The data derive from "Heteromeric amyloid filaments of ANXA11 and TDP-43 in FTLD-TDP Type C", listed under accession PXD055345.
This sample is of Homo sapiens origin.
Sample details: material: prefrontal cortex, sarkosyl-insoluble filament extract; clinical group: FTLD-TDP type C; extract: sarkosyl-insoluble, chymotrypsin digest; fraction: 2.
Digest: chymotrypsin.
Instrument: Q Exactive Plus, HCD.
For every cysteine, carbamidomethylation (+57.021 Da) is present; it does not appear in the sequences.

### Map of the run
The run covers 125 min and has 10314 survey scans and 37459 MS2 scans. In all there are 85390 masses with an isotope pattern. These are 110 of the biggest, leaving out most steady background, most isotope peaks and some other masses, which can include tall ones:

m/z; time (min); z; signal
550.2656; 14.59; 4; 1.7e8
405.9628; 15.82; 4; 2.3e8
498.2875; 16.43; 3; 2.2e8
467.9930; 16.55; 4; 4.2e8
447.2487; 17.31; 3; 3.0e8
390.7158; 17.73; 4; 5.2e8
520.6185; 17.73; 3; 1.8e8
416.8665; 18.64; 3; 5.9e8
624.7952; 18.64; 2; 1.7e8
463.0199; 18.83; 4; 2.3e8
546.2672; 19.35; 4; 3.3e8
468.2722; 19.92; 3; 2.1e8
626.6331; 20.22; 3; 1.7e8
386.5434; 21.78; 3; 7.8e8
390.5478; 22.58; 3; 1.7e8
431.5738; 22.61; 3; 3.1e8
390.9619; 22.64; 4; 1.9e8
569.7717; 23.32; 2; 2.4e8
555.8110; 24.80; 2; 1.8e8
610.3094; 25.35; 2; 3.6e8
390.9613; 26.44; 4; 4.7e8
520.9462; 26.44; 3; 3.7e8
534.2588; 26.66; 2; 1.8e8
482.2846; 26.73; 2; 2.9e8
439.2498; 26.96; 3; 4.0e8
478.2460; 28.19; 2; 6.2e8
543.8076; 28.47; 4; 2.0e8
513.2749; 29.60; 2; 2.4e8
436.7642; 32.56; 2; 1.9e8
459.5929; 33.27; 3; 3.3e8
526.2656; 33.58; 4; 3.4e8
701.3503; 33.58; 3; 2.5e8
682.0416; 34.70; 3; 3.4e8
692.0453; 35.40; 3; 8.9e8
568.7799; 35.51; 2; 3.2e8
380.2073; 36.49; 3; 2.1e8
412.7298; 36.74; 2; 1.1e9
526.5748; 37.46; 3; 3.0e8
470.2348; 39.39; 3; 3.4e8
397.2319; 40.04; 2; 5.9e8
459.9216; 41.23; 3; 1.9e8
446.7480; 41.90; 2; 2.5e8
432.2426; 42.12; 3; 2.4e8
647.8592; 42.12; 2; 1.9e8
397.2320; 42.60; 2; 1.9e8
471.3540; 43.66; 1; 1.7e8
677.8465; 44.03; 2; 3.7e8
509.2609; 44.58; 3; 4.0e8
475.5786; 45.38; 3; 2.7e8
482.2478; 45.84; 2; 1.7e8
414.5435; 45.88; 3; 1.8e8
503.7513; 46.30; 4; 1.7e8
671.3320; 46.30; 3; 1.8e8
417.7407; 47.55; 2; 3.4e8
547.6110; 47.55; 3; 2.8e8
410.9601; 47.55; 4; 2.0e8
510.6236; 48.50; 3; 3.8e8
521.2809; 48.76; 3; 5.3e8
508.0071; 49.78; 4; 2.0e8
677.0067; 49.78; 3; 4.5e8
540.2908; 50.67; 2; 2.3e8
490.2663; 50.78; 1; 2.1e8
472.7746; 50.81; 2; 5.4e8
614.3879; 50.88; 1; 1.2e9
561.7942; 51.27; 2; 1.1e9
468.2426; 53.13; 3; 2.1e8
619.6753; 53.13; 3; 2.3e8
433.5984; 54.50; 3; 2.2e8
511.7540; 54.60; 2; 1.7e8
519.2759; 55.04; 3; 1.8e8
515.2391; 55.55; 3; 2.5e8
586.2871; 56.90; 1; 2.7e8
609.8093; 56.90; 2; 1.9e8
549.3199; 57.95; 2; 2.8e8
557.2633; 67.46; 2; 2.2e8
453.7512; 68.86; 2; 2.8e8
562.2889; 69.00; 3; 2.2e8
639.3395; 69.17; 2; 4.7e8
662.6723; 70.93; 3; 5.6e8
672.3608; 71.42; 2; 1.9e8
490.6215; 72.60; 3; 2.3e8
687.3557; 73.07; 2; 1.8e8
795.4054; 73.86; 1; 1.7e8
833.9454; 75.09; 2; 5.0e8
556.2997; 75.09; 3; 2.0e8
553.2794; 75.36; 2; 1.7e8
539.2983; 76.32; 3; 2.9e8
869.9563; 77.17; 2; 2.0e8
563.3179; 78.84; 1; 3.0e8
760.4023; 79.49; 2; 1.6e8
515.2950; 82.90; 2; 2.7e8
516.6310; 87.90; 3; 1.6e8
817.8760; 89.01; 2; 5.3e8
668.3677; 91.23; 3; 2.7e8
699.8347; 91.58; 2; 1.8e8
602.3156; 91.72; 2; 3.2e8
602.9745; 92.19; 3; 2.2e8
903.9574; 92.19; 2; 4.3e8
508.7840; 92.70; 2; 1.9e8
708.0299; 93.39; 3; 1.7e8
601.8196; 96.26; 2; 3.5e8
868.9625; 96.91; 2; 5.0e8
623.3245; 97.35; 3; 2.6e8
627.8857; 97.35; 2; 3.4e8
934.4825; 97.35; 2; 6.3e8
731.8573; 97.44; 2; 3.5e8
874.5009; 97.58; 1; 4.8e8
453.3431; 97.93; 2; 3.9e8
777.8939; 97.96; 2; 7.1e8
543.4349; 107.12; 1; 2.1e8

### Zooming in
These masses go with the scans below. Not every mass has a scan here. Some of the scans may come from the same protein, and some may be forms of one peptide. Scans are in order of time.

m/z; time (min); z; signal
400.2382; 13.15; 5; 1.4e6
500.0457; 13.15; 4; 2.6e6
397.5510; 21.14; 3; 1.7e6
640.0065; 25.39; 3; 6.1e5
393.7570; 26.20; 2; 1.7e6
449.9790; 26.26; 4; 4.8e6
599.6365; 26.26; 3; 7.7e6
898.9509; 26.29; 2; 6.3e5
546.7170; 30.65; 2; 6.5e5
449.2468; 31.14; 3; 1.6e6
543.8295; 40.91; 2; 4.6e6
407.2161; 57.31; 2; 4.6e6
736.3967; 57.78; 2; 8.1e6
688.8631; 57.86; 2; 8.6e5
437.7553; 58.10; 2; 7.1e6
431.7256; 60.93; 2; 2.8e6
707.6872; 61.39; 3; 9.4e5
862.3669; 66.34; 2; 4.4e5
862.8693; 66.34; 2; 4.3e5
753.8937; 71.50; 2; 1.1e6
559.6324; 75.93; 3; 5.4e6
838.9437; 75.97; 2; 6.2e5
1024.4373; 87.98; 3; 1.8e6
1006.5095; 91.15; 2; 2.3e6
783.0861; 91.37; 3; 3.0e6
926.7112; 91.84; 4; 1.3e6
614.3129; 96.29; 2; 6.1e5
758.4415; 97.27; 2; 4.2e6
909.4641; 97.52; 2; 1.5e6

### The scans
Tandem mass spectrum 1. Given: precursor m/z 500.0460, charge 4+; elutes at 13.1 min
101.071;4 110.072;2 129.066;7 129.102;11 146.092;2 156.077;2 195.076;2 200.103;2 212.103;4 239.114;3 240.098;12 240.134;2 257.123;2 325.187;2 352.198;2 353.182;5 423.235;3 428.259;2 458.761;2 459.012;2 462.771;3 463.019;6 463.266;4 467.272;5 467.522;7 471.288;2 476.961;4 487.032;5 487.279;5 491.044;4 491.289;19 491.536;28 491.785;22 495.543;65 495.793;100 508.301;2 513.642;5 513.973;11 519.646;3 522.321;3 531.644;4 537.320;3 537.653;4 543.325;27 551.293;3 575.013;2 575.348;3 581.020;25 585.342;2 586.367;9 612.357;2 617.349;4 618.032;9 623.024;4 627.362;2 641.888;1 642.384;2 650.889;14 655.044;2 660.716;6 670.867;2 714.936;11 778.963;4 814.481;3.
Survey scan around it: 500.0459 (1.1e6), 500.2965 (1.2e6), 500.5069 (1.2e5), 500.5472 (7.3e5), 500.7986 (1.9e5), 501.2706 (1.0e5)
Matches:
* QQLAQKEKVERDRKKL (confidence 90%)
Assignments: 522.321 y8 2+, 586.367 y9 2+, 650.889 y10 2+, 714.936 y11 2+, 476.961 y11 3+, 778.963 y12 2+, 519.646 y12 3+, 814.481 y13 2+, 543.325 y13 3+, 581.020 y14 3+, 257.123 b2, 641.888 y10-H2O 2+, 239.114 b2-H2O, 240.098 b2-NH3, 352.198 b3-H2O, 353.182 b3-NH3, 423.235 b4-H2O, 551.293 b5-H2O, 101.071 a1, 495.543 prec-H2O 4+, 495.793 prec-NH3 4+, 200.103 internal-AQ, 642.384 y10-H2O 2+ isotope

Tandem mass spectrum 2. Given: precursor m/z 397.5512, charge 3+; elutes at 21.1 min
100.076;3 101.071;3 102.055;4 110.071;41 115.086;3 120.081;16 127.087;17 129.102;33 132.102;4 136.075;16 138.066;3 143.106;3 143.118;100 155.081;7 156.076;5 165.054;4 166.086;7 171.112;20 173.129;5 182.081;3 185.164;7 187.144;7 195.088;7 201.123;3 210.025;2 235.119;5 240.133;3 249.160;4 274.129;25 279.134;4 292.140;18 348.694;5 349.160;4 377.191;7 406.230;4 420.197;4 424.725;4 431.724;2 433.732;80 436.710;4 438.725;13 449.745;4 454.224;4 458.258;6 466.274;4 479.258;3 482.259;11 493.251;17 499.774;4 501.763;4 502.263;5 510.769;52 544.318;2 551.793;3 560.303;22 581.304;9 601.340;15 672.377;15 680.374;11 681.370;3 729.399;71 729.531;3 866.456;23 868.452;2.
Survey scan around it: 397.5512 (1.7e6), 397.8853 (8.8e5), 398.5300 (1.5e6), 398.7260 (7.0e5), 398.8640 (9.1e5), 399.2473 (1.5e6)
Matches:
* AVGPHGAGQRAGL (confidence 99%)
Assignments: 132.102 y1, 544.318 y5, 601.340 y6, 672.377 y7, 729.399 y8, 866.456 y9, 433.732 y9 2+, 482.259 y10 2+, 510.769 y11 2+, 560.303 y12 2+, 171.112 b2, 501.763 b11 2+, 551.793 y12-NH3 2+, 493.251 b11-NH3 2+, 143.118 a2, 127.087 internal-GP-CO, 155.081 internal-GP, 195.088 internal-HG, 235.119 internal-PH, 292.140 internal-GPH, 349.160 internal-GPHG, 420.197 internal-PHGAG, 101.071 imm. Q, 110.071 imm. H, 502.263 b11 2+ isotope

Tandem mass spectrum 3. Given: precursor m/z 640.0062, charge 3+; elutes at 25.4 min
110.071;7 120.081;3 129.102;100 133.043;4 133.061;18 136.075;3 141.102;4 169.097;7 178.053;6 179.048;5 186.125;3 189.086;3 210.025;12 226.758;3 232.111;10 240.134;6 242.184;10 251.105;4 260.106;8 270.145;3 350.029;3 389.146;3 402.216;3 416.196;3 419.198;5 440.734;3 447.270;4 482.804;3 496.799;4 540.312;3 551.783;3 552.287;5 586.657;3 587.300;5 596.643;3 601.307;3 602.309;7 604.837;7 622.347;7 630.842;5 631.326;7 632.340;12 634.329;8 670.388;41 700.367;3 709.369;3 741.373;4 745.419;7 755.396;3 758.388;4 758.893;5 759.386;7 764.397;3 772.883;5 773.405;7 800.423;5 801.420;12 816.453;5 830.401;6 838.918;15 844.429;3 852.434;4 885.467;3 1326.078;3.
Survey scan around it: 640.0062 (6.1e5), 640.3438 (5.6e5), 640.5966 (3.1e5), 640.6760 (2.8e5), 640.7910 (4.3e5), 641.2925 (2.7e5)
Matches:
* IKCVEQKTDALGKQSVN (confidence 99%)
Assignments: 133.061 y1, 632.340 y6, 745.419 y7, 816.453 y8, 709.369 y13 2+, 758.893 y14 2+, 838.918 y15 2+, 602.309 y16 3+, 242.184 b2, 402.216 b3, 758.388 b6, 551.783 b9 2+, 587.300 b10 2+, 800.423 b14 2+, 700.367 y13-H2O 2+, 830.401 y15-NH3 2+, 741.373 b6-NH3, 634.329 prec-NH3 3+, 389.146 internal-CVE, 133.043 imm. C(cam)

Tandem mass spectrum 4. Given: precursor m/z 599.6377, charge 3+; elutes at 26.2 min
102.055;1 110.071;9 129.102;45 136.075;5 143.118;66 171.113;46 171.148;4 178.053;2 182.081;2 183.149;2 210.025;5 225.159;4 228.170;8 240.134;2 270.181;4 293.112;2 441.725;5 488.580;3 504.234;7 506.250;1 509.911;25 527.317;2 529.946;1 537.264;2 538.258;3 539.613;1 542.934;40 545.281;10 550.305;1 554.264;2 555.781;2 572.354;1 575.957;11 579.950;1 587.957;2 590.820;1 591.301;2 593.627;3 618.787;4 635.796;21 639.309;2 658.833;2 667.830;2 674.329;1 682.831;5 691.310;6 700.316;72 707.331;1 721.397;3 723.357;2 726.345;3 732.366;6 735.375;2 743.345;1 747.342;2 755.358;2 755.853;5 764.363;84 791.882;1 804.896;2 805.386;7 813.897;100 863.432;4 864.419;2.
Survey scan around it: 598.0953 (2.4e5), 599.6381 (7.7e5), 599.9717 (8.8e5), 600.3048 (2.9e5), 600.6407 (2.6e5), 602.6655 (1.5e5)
Matches:
* AVVKECVERSTAREY (confidence 99%)
Assignments: 182.081 y1, 538.258 y4, 639.309 y5, 726.345 y6, 441.725 y7 2+, 506.250 y8 2+, 555.781 y9 2+, 635.796 y10 2+, 700.316 y11 2+, 764.363 y12 2+, 509.911 y12 3+, 813.897 y13 2+, 542.934 y13 3+, 863.432 y14 2+, 575.957 y14 3+, 171.113 b2, 270.181 b3, 527.317 b5, 293.112 y2-H2O, 691.310 y11-H2O 2+, 755.358 y12-H2O 2+, 755.853 y12-NH3 2+, 804.896 y13-H2O 2+, 805.386 y13-NH3 2+, 735.375 b13-NH3 2+, 143.118 a2, 593.627 prec-H2O 3+, 228.170 internal-VK, 102.055 imm. E, 136.075 imm. Y

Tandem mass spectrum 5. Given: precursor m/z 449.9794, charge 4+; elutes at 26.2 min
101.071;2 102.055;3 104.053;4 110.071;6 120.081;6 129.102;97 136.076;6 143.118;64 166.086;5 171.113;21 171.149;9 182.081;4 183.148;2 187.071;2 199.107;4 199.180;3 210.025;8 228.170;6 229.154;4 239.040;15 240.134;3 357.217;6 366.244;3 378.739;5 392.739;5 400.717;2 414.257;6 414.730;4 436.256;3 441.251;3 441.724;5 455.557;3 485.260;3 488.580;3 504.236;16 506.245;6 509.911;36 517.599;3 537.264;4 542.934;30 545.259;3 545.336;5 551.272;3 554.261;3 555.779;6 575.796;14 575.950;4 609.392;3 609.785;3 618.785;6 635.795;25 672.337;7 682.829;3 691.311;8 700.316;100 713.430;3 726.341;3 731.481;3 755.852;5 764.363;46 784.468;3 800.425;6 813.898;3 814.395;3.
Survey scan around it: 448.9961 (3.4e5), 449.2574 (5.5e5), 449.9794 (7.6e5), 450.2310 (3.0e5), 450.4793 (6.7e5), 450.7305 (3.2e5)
The same neutral mass as scan 4, at another charge and at about the same time. The peaks in common include scan 4's y8 2+, y9 2+, y10 2+, y11 2+, y12 2+, y12 3+, y13 2+ and y13 3+.
Matches:
* AVVKECVERSTAREY (confidence 99%)
Assignments: 182.081 y1, 726.341 y6, 441.724 y7 2+, 506.245 y8 2+, 555.779 y9 2+, 635.795 y10 2+, 700.316 y11 2+, 764.363 y12 2+, 509.911 y12 3+, 813.898 y13 2+, 542.934 y13 3+, 171.113 b2, 691.311 y11-H2O 2+, 755.852 y12-NH3 2+, 143.118 a2, 228.170 internal-VK, 102.055 imm. E, 136.076 imm. Y, 814.395 y13 2+ isotope

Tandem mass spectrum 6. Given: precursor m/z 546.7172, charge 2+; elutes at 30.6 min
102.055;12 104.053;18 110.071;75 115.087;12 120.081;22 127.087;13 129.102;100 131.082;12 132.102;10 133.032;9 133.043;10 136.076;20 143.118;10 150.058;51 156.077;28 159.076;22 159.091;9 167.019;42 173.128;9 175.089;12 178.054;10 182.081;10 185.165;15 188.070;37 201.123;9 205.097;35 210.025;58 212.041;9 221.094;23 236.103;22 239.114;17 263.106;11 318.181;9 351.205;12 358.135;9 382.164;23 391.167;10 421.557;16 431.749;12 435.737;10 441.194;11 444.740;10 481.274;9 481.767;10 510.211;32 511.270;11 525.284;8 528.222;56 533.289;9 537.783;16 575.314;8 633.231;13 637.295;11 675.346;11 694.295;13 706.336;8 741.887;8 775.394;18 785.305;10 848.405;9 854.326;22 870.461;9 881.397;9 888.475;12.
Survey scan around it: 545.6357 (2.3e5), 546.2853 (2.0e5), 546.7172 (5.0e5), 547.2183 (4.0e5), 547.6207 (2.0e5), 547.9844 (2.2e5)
Matches:
* HTMASPCSAM (confidence 99%)
Assignments: 150.058 y1, 221.094 y2, 854.326 y8, 239.114 b2, 441.194 b4, 528.222 b5, 785.305 b7, 510.211 b5-H2O, 391.167 internal-TMAS, 104.053 imm. M, 110.071 imm. H, 133.043 imm. C(cam)

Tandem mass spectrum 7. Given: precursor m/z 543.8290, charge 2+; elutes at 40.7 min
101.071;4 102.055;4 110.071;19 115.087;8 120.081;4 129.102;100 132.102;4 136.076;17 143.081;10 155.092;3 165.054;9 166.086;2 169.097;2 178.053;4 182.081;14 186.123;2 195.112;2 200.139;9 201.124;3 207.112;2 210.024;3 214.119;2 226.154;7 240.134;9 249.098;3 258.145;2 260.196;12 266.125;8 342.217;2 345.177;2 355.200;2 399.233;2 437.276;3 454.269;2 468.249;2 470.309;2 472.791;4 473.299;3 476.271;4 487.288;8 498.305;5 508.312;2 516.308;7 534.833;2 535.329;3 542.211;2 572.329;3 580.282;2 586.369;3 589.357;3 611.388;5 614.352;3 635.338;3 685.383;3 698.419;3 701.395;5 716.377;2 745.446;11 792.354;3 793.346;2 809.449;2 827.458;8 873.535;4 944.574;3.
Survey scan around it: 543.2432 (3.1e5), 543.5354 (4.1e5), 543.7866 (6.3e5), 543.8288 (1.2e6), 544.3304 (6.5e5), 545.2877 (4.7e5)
Matches:
* AAAKGVLSEKL (confidence 99%)
Assignments: 132.102 y1, 260.196 y2, 476.271 y4, 589.357 y5, 745.446 y7, 873.535 y8, 437.276 y8 2+, 944.574 y9, 472.791 y9 2+, 508.312 y10 2+, 143.081 b2, 214.119 b3, 342.217 b4, 399.233 b5, 498.305 b6, 611.388 b7, 698.419 b8, 827.458 b9, 572.329 y5-NH3, 809.449 b9-H2O, 115.087 a2, 186.123 a3, 470.309 a6, 534.833 prec-H2O 2+, 345.177 internal-SEK, 102.055 imm. E

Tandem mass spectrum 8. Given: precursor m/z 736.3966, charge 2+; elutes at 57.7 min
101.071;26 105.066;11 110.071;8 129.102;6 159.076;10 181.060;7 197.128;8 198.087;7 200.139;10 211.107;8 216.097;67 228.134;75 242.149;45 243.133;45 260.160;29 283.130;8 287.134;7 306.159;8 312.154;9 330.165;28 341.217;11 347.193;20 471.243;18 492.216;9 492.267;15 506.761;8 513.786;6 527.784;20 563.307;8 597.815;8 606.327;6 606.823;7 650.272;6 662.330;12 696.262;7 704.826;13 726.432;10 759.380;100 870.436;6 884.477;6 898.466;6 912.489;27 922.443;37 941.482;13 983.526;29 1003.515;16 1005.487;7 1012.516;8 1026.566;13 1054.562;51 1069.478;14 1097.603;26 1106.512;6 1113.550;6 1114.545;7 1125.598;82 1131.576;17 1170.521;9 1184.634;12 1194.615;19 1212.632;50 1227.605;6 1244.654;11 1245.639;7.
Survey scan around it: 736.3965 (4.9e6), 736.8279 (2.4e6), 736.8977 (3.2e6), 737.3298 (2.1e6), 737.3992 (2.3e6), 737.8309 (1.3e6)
Matches:
* INIQTRGEAAASQL (confidence 99%)
Assignments: 260.160 y2, 347.193 y3, 1003.515 y10, 1131.576 y11, 1244.654 y12, 228.134 b2, 341.217 b3, 726.432 b6, 912.489 b8, 983.526 b9, 492.267 b9 2+, 1054.562 b10, 527.784 b10 2+, 1125.598 b11, 563.307 b11 2+, 1212.632 b12, 606.823 b12 2+, 242.149 y2-H2O, 243.133 y2-NH3, 330.165 y3-NH3, 1114.545 y11-NH3, 211.107 b2-NH3, 1194.615 b12-H2O, 597.815 b12-H2O 2+, 662.330 b13-NH3 2+, 200.139 a2, 1026.566 a10, 1097.603 a11, 1184.634 a12, 159.076 internal-AS, 198.087 internal-SQ-H2O, 216.097 internal-SQ, 287.134 internal-ASQ, 101.071 imm. Q

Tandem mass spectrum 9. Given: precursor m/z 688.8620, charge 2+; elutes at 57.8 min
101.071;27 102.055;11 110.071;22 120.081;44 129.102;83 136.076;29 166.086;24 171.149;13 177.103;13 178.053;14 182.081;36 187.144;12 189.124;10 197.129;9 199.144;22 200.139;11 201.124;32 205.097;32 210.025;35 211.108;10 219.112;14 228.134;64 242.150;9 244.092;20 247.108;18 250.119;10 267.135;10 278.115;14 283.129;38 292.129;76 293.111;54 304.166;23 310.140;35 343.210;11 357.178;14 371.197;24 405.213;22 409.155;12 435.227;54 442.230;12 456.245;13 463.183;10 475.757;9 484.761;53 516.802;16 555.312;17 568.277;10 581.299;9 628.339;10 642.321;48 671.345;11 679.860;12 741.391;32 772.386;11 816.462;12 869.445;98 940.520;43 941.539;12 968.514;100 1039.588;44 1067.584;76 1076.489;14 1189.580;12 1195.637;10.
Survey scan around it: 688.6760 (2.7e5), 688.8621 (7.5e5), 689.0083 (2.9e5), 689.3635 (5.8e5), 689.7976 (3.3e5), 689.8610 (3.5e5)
Matches:
* SRVPSDVQVVQY (confidence 99%)
Assignments: 182.081 y1, 310.140 y2, 343.210 b3, 642.321 b6, 741.391 b7, 371.197 b7 2+, 869.445 b8, 435.227 b8 2+, 968.514 b9, 484.761 b9 2+, 1067.584 b10, 1195.637 b11, 292.129 y2-H2O, 293.111 y2-NH3, 475.757 b9-H2O 2+, 940.520 a9, 1039.588 a10, 679.860 prec-H2O 2+, 171.149 internal-VV-CO, 197.129 internal-VP, 199.144 internal-VV, 200.139 internal-VQ-CO, 228.134 internal-VQ, 442.230 internal-DVQV, 101.071 imm. Q, 136.076 imm. Y

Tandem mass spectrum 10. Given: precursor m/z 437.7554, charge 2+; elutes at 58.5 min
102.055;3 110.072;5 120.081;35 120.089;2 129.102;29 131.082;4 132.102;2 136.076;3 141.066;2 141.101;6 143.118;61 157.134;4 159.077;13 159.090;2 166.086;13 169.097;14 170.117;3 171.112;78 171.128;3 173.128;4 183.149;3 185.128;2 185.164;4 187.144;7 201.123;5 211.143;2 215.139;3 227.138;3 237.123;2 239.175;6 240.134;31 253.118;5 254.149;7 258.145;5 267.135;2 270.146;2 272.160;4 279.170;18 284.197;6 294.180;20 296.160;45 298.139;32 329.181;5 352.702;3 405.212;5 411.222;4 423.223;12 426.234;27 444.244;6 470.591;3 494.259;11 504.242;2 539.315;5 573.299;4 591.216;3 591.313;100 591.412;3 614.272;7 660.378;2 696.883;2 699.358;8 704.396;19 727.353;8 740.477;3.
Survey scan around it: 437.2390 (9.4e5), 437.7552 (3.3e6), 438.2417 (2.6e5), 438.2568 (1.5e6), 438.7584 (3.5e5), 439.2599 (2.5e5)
Matches:
* AVIPAEKF (confidence 98%)
Assignments: 166.086 y1, 294.180 y2, 423.223 y3, 494.259 y4, 591.313 y5, 296.160 y5 2+, 704.396 y6, 352.702 y6 2+, 171.112 b2, 284.197 b3, 405.212 y3-H2O, 573.299 y5-H2O, 143.118 a2, 141.101 internal-PA-CO, 169.097 internal-PA, 183.149 internal-IP-CO, 211.143 internal-IP, 240.134 internal-EK-H2O, 258.145 internal-EK, 298.139 internal-PAE, 329.181 internal-AEK, 411.222 internal-IPAE, 426.234 internal-PAEK, 102.055 imm. E, 120.081 imm. F

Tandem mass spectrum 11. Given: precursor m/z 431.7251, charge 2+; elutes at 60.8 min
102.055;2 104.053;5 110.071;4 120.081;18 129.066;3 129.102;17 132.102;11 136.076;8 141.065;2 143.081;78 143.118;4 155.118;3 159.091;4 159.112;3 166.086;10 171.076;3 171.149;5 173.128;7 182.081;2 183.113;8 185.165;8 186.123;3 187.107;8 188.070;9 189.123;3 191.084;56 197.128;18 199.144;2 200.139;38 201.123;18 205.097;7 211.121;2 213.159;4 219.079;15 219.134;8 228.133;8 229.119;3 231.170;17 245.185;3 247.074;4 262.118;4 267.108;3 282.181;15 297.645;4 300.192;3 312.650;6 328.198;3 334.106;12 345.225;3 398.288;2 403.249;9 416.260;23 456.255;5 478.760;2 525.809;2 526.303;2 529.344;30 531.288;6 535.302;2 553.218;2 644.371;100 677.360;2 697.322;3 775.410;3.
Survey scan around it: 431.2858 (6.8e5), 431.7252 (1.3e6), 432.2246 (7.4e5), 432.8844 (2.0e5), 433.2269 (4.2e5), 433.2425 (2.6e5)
Matches:
* SMDIARGL (confidence 99%)
Assignments: 132.102 y1, 189.123 y2, 345.225 y3, 416.260 y4, 529.344 y5, 644.371 y6, 775.410 y7, 219.079 b2, 334.106 b3, 328.198 y3-NH3, 191.084 a2, 456.255 internal-DIAR, 104.053 imm. M

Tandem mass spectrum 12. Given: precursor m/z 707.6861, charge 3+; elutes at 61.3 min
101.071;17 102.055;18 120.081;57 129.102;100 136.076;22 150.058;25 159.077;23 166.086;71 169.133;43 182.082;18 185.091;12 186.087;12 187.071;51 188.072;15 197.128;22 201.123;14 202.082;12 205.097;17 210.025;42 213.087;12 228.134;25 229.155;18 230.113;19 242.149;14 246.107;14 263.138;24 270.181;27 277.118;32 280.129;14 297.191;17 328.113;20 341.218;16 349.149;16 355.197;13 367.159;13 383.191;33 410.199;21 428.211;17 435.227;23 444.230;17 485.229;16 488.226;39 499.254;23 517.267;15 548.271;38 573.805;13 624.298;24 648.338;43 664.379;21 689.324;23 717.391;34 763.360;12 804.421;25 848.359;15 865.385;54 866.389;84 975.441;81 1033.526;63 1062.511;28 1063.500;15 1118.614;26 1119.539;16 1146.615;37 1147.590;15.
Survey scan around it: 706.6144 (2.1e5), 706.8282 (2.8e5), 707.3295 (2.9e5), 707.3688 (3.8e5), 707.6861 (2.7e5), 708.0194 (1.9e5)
Matches:
* STRATSISTQLPDDPAKTTM (confidence 90%)
Assignments: 150.058 y1, 648.338 y6, 763.360 y7, 975.441 y9, 488.226 y9 2+, 517.267 b5, 717.391 b7, 804.421 b8, 1033.526 b10, 1146.615 b11, 573.805 b11 2+, 499.254 b5-H2O, 444.230 b9-H2O 2+, 1118.614 a11, 297.191 internal-PAK, 328.113 internal-PDD, 624.298 internal-PDDPAK, 101.071 imm. Q

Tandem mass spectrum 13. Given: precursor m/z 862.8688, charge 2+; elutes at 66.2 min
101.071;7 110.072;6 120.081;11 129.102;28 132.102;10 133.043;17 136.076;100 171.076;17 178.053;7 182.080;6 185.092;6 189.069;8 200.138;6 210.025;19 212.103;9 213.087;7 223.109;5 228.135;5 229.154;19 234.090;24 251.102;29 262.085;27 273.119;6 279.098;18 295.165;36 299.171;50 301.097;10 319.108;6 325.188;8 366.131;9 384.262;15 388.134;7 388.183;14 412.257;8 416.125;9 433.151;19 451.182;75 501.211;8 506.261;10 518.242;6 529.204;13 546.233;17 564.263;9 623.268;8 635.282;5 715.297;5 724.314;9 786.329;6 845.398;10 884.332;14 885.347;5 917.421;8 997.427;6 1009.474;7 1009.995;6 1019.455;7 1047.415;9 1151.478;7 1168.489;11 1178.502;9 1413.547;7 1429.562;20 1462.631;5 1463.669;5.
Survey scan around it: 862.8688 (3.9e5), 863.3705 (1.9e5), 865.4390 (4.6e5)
Matches:
* CTGNLCTKESYDYL selected as M+1 (confidence 99%)
Assignments: 132.102 y1, 295.165 y2, 917.421 y7, 1178.502 y9, 1462.631 y12, 262.085 b2, 319.108 b3, 433.151 b4, 546.233 b5, 1151.478 b10, 1429.562 b12, 715.297 b12 2+, 301.097 b3-H2O, 416.125 b4-NH3, 529.204 b5-NH3, 1047.415 b9-NH3, 133.043 a1, 234.090 a2, 518.242 a5, 273.119 internal-TGN, 366.131 internal-SYD, 136.076 imm. Y

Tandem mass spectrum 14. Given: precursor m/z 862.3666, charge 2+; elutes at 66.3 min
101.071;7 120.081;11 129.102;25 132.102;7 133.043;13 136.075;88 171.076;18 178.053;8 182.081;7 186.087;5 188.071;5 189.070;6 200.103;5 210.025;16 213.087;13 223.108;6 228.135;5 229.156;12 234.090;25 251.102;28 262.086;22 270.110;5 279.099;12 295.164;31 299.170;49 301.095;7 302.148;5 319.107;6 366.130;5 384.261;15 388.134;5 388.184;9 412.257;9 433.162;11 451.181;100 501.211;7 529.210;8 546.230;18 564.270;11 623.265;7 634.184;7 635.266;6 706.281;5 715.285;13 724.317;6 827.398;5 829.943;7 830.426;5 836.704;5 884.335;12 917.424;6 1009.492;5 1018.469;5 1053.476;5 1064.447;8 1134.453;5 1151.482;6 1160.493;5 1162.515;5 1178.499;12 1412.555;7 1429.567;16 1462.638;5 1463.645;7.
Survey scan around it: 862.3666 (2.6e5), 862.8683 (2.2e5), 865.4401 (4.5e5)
Matches:
* CTGNLCTKESYDYL (confidence 99%)
Assignments: 132.102 y1, 295.164 y2, 917.424 y7, 1018.469 y8, 1178.499 y9, 1462.638 y12, 262.086 b2, 319.107 b3, 546.230 b5, 1064.447 b9, 1151.482 b10, 1429.567 b12, 715.285 b12 2+, 1160.493 y9-H2O, 301.095 b3-H2O, 529.210 b5-NH3, 1134.453 b10-NH3, 1412.555 b12-NH3, 706.281 b12-H2O 2+, 133.043 a1, 234.090 a2, 366.130 internal-SYD, 136.075 imm. Y, 1463.645 y12 isotope

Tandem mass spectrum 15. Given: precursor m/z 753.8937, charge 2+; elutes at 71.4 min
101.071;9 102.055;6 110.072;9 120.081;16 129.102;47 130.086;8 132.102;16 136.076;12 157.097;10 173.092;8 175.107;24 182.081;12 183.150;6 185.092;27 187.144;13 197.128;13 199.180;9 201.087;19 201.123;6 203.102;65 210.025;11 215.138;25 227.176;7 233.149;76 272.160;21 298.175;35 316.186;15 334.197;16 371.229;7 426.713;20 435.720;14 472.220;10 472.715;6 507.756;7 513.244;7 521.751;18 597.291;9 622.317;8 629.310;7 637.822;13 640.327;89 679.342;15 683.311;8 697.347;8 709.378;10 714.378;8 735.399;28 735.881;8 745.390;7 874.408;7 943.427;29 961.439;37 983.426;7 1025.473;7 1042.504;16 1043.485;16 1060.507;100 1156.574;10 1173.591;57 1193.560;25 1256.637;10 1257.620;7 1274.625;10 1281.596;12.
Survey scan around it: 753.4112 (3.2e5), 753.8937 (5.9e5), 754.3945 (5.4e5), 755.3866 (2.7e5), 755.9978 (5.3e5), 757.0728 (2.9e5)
Matches:
* KLEQNTCSVITTL (confidence 99%)
Assignments: 132.102 y1, 233.149 y2, 334.197 y3, 371.229 b3, 714.378 b6, 874.408 b7, 961.439 b8, 1060.507 b9, 1173.591 b10, 637.822 b11 2+, 215.138 y2-H2O, 316.186 y3-H2O, 697.347 b6-NH3, 943.427 b8-H2O, 472.220 b8-H2O 2+, 1042.504 b9-H2O, 1043.485 b9-NH3, 521.751 b9-H2O 2+, 1156.574 b10-NH3, 1256.637 b11-H2O, 1257.620 b11-NH3, 629.310 b11-NH3 2+, 679.342 b12-H2O 2+, 175.107 internal-TT-CO, 185.092 internal-TT-H2O, 203.102 internal-TT, 101.071 imm. Q, 102.055 imm. E

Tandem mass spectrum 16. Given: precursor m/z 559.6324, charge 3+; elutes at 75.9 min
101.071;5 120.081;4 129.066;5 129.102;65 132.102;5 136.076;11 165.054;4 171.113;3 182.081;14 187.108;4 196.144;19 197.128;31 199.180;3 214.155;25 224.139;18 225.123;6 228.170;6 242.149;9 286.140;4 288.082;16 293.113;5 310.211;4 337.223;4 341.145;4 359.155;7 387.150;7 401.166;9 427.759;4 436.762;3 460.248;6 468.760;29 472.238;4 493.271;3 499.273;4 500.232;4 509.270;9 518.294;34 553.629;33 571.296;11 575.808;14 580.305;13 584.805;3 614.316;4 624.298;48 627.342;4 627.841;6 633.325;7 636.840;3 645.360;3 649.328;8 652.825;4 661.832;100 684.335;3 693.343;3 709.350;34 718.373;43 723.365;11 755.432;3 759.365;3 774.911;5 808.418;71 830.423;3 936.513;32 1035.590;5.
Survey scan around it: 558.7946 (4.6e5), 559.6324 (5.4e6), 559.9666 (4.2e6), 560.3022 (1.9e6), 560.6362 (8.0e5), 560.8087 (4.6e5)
Matches:
* QLIGDDVKVERIEY (confidence 99%)
Assignments: 182.081 y1, 580.305 y4, 709.350 y5, 808.418 y6, 936.513 y7, 468.760 y7 2+, 1035.590 y8, 518.294 y8 2+, 575.808 y9 2+, 633.325 y10 2+, 661.832 y11 2+, 718.373 y12 2+, 774.911 y13 2+, 242.149 b2, 627.342 b11 2+, 293.113 y2-H2O, 460.248 y7-NH3 2+, 652.825 y11-H2O 2+, 224.139 b2-H2O, 225.123 b2-NH3, 337.223 b3-H2O, 509.270 b5-H2O, 624.298 b6-H2O, 723.365 b7-H2O, 101.071 a1, 214.155 a2, 553.629 prec-H2O 3+, 171.113 internal-IG, 228.170 internal-VK, 286.140 internal-IGD, 288.082 internal-GDD, 387.150 internal-GDDV, 401.166 internal-IGDD, 136.076 imm. Y, 627.841 b11 2+ isotope

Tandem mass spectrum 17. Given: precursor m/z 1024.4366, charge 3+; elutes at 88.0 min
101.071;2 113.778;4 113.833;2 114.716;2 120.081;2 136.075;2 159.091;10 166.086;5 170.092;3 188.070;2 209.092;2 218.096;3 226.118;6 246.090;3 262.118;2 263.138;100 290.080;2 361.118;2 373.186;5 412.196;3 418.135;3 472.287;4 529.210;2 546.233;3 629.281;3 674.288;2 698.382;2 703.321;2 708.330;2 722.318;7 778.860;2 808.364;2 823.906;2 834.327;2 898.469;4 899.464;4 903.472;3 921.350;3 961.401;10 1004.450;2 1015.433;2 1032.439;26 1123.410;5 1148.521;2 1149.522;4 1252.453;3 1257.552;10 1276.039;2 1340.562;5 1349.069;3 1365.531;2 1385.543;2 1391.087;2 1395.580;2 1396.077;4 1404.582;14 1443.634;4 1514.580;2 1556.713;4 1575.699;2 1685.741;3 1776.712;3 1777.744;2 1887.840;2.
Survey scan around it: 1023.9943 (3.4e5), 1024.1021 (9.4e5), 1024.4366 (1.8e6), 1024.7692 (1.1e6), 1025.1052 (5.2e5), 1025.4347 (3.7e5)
Matches:
* NMDVSREEAPQWLESDSCQKCEQPF selected as M+1 (confidence 99%)
Assignments: 166.086 y1, 263.138 y2, 808.364 y6, 1385.543 y11, 1514.580 y12, 246.090 b2, 361.118 b3, 703.321 b6, 961.401 b8, 1032.439 b9, 1257.552 b11, 629.281 b11 2+, 1443.634 b12, 722.318 b12 2+, 1556.713 b13, 778.860 b13 2+, 1685.741 b14, 1276.039 b21 2+, 1340.562 b22 2+, 1404.582 b23 2+, 373.186 y3-H2O, 529.210 b5-H2O, 1395.580 b23-H2O 2+, 1396.077 b23-NH3 2+, 218.096 a2, 1004.450 a9, 226.118 internal-PQ, 290.080 internal-CE, 412.196 internal-PQW, 418.135 internal-CEQ, 546.233 internal-QKCE, 101.071 imm. Q, 120.081 imm. F, 159.091 imm. W

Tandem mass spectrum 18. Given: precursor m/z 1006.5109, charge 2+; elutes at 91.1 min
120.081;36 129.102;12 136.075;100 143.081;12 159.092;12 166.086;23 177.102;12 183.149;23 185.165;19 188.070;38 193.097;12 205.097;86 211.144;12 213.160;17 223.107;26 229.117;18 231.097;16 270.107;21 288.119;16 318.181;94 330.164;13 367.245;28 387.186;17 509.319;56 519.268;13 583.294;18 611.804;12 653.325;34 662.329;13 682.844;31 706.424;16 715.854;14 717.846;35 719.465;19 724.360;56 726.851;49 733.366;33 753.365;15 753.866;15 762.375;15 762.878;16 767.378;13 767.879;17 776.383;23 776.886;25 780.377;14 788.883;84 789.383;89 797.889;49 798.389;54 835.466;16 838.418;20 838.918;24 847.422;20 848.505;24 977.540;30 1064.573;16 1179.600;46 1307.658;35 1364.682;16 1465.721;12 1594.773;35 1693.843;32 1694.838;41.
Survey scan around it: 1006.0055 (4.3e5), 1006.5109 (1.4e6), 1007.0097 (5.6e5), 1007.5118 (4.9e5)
Matches:
* AAPIRPIEESDQGTEVIW selected as M+1 (confidence 99%)
Assignments: 205.097 y1, 318.181 y2, 143.081 b2, 509.319 b5, 848.505 b8, 977.540 b9, 1064.573 b10, 1179.600 b11, 1307.658 b12, 1364.682 b13, 682.844 b13 2+, 1465.721 b14, 733.366 b14 2+, 1594.773 b15, 797.889 b15 2+, 1693.843 b16, 847.422 b16 2+, 724.360 b14-H2O 2+, 788.883 b15-H2O 2+, 789.383 b15-NH3 2+, 838.418 b16-H2O 2+, 183.149 internal-PI-CO, 185.165 internal-VI-CO, 211.144 internal-PI, 213.160 internal-VI, 229.117 internal-EV, 231.097 internal-TE, 270.107 internal-GTE-H2O, 288.119 internal-GTE, 330.164 internal-TEV, 367.245 internal-PIR, 387.186 internal-GTEV, 706.424 internal-PIRPIE, 159.092 imm. W, 798.389 b15 2+ isotope, 838.918 b16-H2O 2+ isotope, 1694.838 b16 isotope

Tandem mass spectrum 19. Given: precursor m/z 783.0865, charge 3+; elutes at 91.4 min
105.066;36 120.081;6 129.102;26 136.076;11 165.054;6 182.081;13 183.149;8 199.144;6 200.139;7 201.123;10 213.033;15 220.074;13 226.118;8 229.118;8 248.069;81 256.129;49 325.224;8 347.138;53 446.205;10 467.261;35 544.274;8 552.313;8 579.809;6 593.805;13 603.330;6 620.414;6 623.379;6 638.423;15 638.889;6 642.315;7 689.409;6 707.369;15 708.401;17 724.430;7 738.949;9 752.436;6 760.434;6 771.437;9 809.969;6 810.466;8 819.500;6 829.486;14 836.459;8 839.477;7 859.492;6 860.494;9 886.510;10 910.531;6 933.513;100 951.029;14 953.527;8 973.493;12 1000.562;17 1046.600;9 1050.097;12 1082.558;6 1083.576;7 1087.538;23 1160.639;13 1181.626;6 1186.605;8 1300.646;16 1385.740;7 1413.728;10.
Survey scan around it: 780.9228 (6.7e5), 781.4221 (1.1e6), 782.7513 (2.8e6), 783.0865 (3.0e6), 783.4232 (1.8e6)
Matches:
* ADLTRTLSDNVNLPQGVRTIY selected as M+1 (confidence 99%)
Assignments: 182.081 y1, 552.313 y4, 708.401 y6, 836.459 y7, 933.513 y8, 467.261 y8 2+, 1046.600 y9, 1160.639 y10, 771.437 b7, 973.493 b9, 1087.538 b10, 544.274 b10 2+, 1186.605 b11, 593.805 b11 2+, 1300.646 b12, 1413.728 b13, 707.369 b13 2+, 642.315 b12-NH3 2+, 1385.740 a13, 136.076 imm. Y

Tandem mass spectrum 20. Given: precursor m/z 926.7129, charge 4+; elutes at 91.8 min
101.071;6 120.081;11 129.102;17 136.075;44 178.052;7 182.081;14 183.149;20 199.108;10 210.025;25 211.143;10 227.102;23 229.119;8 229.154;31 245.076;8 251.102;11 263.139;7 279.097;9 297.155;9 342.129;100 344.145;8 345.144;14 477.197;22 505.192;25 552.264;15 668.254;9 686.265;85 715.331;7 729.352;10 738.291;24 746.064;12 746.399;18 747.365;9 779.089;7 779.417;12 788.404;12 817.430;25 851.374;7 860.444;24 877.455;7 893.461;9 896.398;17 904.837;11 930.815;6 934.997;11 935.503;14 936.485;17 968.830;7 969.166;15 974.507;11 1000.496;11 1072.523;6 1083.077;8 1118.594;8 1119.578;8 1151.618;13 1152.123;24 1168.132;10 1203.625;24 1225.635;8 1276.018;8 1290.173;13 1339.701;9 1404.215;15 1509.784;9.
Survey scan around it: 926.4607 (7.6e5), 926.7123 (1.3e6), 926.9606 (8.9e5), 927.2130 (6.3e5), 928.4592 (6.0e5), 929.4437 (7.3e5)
Matches:
* AGLSLKEGEDQKEIKIEPAQAVDEVEPLPEDYY selected as M+1 (confidence 90%)
Assignments: 182.081 y1, 345.144 y2, 686.265 y5, 896.398 y7, 1000.496 b10, 934.997 b17 2+, 1083.077 b20 2+, 1118.594 b21 2+, 746.064 b21 3+, 1168.132 b22 2+, 779.089 b22 3+, 1225.635 b23 2+, 817.430 b23 3+, 1290.173 b24 2+, 860.444 b24 3+, 1339.701 b25 2+, 893.461 b25 3+, 1404.215 b26 2+, 936.485 b26 3+, 968.830 b27 3+, 668.254 y5-H2O, 974.507 b18-H2O 2+, 101.071 a2, 297.155 internal-PAQ, 342.129 internal-PED, 344.145 internal-VDE, 505.192 internal-PEDY, 552.264 internal-PLPED, 715.331 internal-PLPEDY, 136.075 imm. Y, 746.399 b21 3+ isotope, 779.417 b22 3+ isotope, 935.503 b17 2+ isotope, 969.166 b27 3+ isotope

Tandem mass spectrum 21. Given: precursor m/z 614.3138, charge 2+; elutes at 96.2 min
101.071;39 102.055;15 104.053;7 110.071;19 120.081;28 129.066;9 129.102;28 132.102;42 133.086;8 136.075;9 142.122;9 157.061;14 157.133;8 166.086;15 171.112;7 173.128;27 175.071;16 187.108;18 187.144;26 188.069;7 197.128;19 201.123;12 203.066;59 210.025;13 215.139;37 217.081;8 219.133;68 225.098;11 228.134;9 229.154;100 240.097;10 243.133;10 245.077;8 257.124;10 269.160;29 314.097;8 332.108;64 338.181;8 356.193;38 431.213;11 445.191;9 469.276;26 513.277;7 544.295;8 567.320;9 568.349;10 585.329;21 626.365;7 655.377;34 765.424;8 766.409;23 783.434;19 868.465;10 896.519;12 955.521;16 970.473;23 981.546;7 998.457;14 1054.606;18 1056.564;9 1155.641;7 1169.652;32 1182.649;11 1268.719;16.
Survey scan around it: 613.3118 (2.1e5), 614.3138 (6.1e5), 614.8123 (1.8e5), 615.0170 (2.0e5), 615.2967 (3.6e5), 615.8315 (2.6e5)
Matches:
* SDELQSVISHL (confidence 99%)
Assignments: 132.102 y1, 269.160 y2, 356.193 y3, 469.276 y4, 568.349 y5, 655.377 y6, 783.434 y7, 896.519 y8, 203.066 b2, 332.108 b3, 445.191 b4, 338.181 y3-H2O, 765.424 y7-H2O, 766.409 y7-NH3, 314.097 b3-H2O, 175.071 a2, 101.071 imm. Q, 102.055 imm. E, 110.071 imm. H

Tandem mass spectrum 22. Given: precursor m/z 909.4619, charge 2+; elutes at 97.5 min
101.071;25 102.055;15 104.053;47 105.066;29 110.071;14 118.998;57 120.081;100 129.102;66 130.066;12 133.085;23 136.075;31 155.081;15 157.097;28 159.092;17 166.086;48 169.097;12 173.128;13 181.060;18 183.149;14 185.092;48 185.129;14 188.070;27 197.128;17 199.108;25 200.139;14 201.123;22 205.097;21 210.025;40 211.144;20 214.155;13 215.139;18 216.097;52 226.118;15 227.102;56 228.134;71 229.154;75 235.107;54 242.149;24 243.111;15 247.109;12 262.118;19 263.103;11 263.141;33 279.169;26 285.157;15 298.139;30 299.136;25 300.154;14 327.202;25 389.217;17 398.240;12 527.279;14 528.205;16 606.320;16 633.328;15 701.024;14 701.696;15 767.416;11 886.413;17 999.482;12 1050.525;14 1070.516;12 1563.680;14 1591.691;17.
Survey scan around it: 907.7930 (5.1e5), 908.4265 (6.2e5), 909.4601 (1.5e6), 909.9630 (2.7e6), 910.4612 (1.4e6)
Matches:
* LNVAEAQCIANQVQLF (confidence 99%)
Assignments: 166.086 y1, 279.169 y2, 228.134 b2, 327.202 b3, 398.240 b4, 527.279 b5, 886.413 b8, 999.482 b9, 1070.516 b10, 389.217 y3-H2O, 200.139 a2, 285.157 internal-NVA, 300.154 internal-VAE, 101.071 imm. Q, 102.055 imm. E, 120.081 imm. F

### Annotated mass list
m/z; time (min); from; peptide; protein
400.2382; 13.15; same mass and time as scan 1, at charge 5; QQLAQKEKVERDRKKL; DCTN4
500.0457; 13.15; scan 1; QQLAQKEKVERDRKKL; DCTN4
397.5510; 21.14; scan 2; AVGPHGAGQRAGL; EPHB6
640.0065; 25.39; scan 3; IKCVEQKTDALGKQSVN; ATPAF1
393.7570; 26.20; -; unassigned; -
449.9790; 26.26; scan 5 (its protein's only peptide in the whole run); AVVKECVERSTAREY; DCLK1 (rests on one peptide)
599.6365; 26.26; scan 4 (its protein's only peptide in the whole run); AVVKECVERSTAREY; DCLK1 (rests on one peptide)
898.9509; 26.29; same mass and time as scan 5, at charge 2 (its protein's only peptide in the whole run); AVVKECVERSTAREY; DCLK1 (rests on one peptide)
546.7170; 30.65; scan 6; HTMASPCSAM; WDFY1
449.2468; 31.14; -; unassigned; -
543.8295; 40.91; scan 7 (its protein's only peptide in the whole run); AAAKGVLSEKL; REEP2 (rests on one peptide)
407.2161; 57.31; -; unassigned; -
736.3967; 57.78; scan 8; INIQTRGEAAASQL; ATPAF1
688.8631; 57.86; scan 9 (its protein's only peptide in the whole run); SRVPSDVQVVQY; MCTP1 (rests on one peptide)
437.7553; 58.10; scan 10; AVIPAEKF; ATPAF1
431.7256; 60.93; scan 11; SMDIARGL; WDFY1
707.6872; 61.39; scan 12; STRATSISTQLPDDPAKTTM; DCTN4
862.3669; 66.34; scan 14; CTGNLCTKESYDYL; VPS29
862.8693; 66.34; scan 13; CTGNLCTKESYDYL selected as M+1; VPS29
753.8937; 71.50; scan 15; KLEQNTCSVITTL; WDFY1
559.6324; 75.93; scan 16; QLIGDDVKVERIEY; VPS29
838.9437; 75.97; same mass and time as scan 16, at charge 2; QLIGDDVKVERIEY; VPS29
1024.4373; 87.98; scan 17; NMDVSREEAPQWLESDSCQKCEQPF selected as M+1; WDFY1
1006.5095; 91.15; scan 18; AAPIRPIEESDQGTEVIW selected as M+1; DCTN4
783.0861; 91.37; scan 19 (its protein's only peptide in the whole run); ADLTRTLSDNVNLPQGVRTIY selected as M+1; DCLK1 (rests on one peptide)
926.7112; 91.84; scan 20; AGLSLKEGEDQKEIKIEPAQAVDEVEPLPEDYY selected as M+1; DCTN4
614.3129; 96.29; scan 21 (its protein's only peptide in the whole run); SDELQSVISHL; SNX4 (rests on one peptide)
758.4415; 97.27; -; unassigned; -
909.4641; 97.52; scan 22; LNVAEAQCIANQVQLF; ATPAF1

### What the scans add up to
- Scans 1, 12, 18 and 20: 4 peptides of Dynactin subunit 4 (DCTN4, Q9UJW0). These scans cover residues 84-103, 152-167, 201-233 and 429-446 of its 460 residues.
- Scans 3, 8, 10 and 22: 4 peptides of ATP synthase mitochondrial F1 complex assembly factor 1 (ATPAF1, Q5TC12). These scans cover residues 119-135, 177-184, 225-238 and 264-279 of its 328 residues.
- Scans 4, 5 and 19: 2 peptides of Serine/threonine-protein kinase DCLK1 (DCLK1, O15075). These scans cover residues 89-109 and 402-416 of its 740 residues.
- Scans 6, 11, 15 and 17: 4 peptides of WD repeat and FYVE domain-containing protein 1 (WDFY1, Q8IWB7). These scans cover residues 65-74, 183-195, 270-294 and 373-380 of its 410 residues.
- Scans 13, 14 and 16: 2 peptides of Vacuolar protein sorting-associated protein 29 (VPS29, Q9UBQ0). These scans cover residues 36-49 and 166-179 of its 182 residues.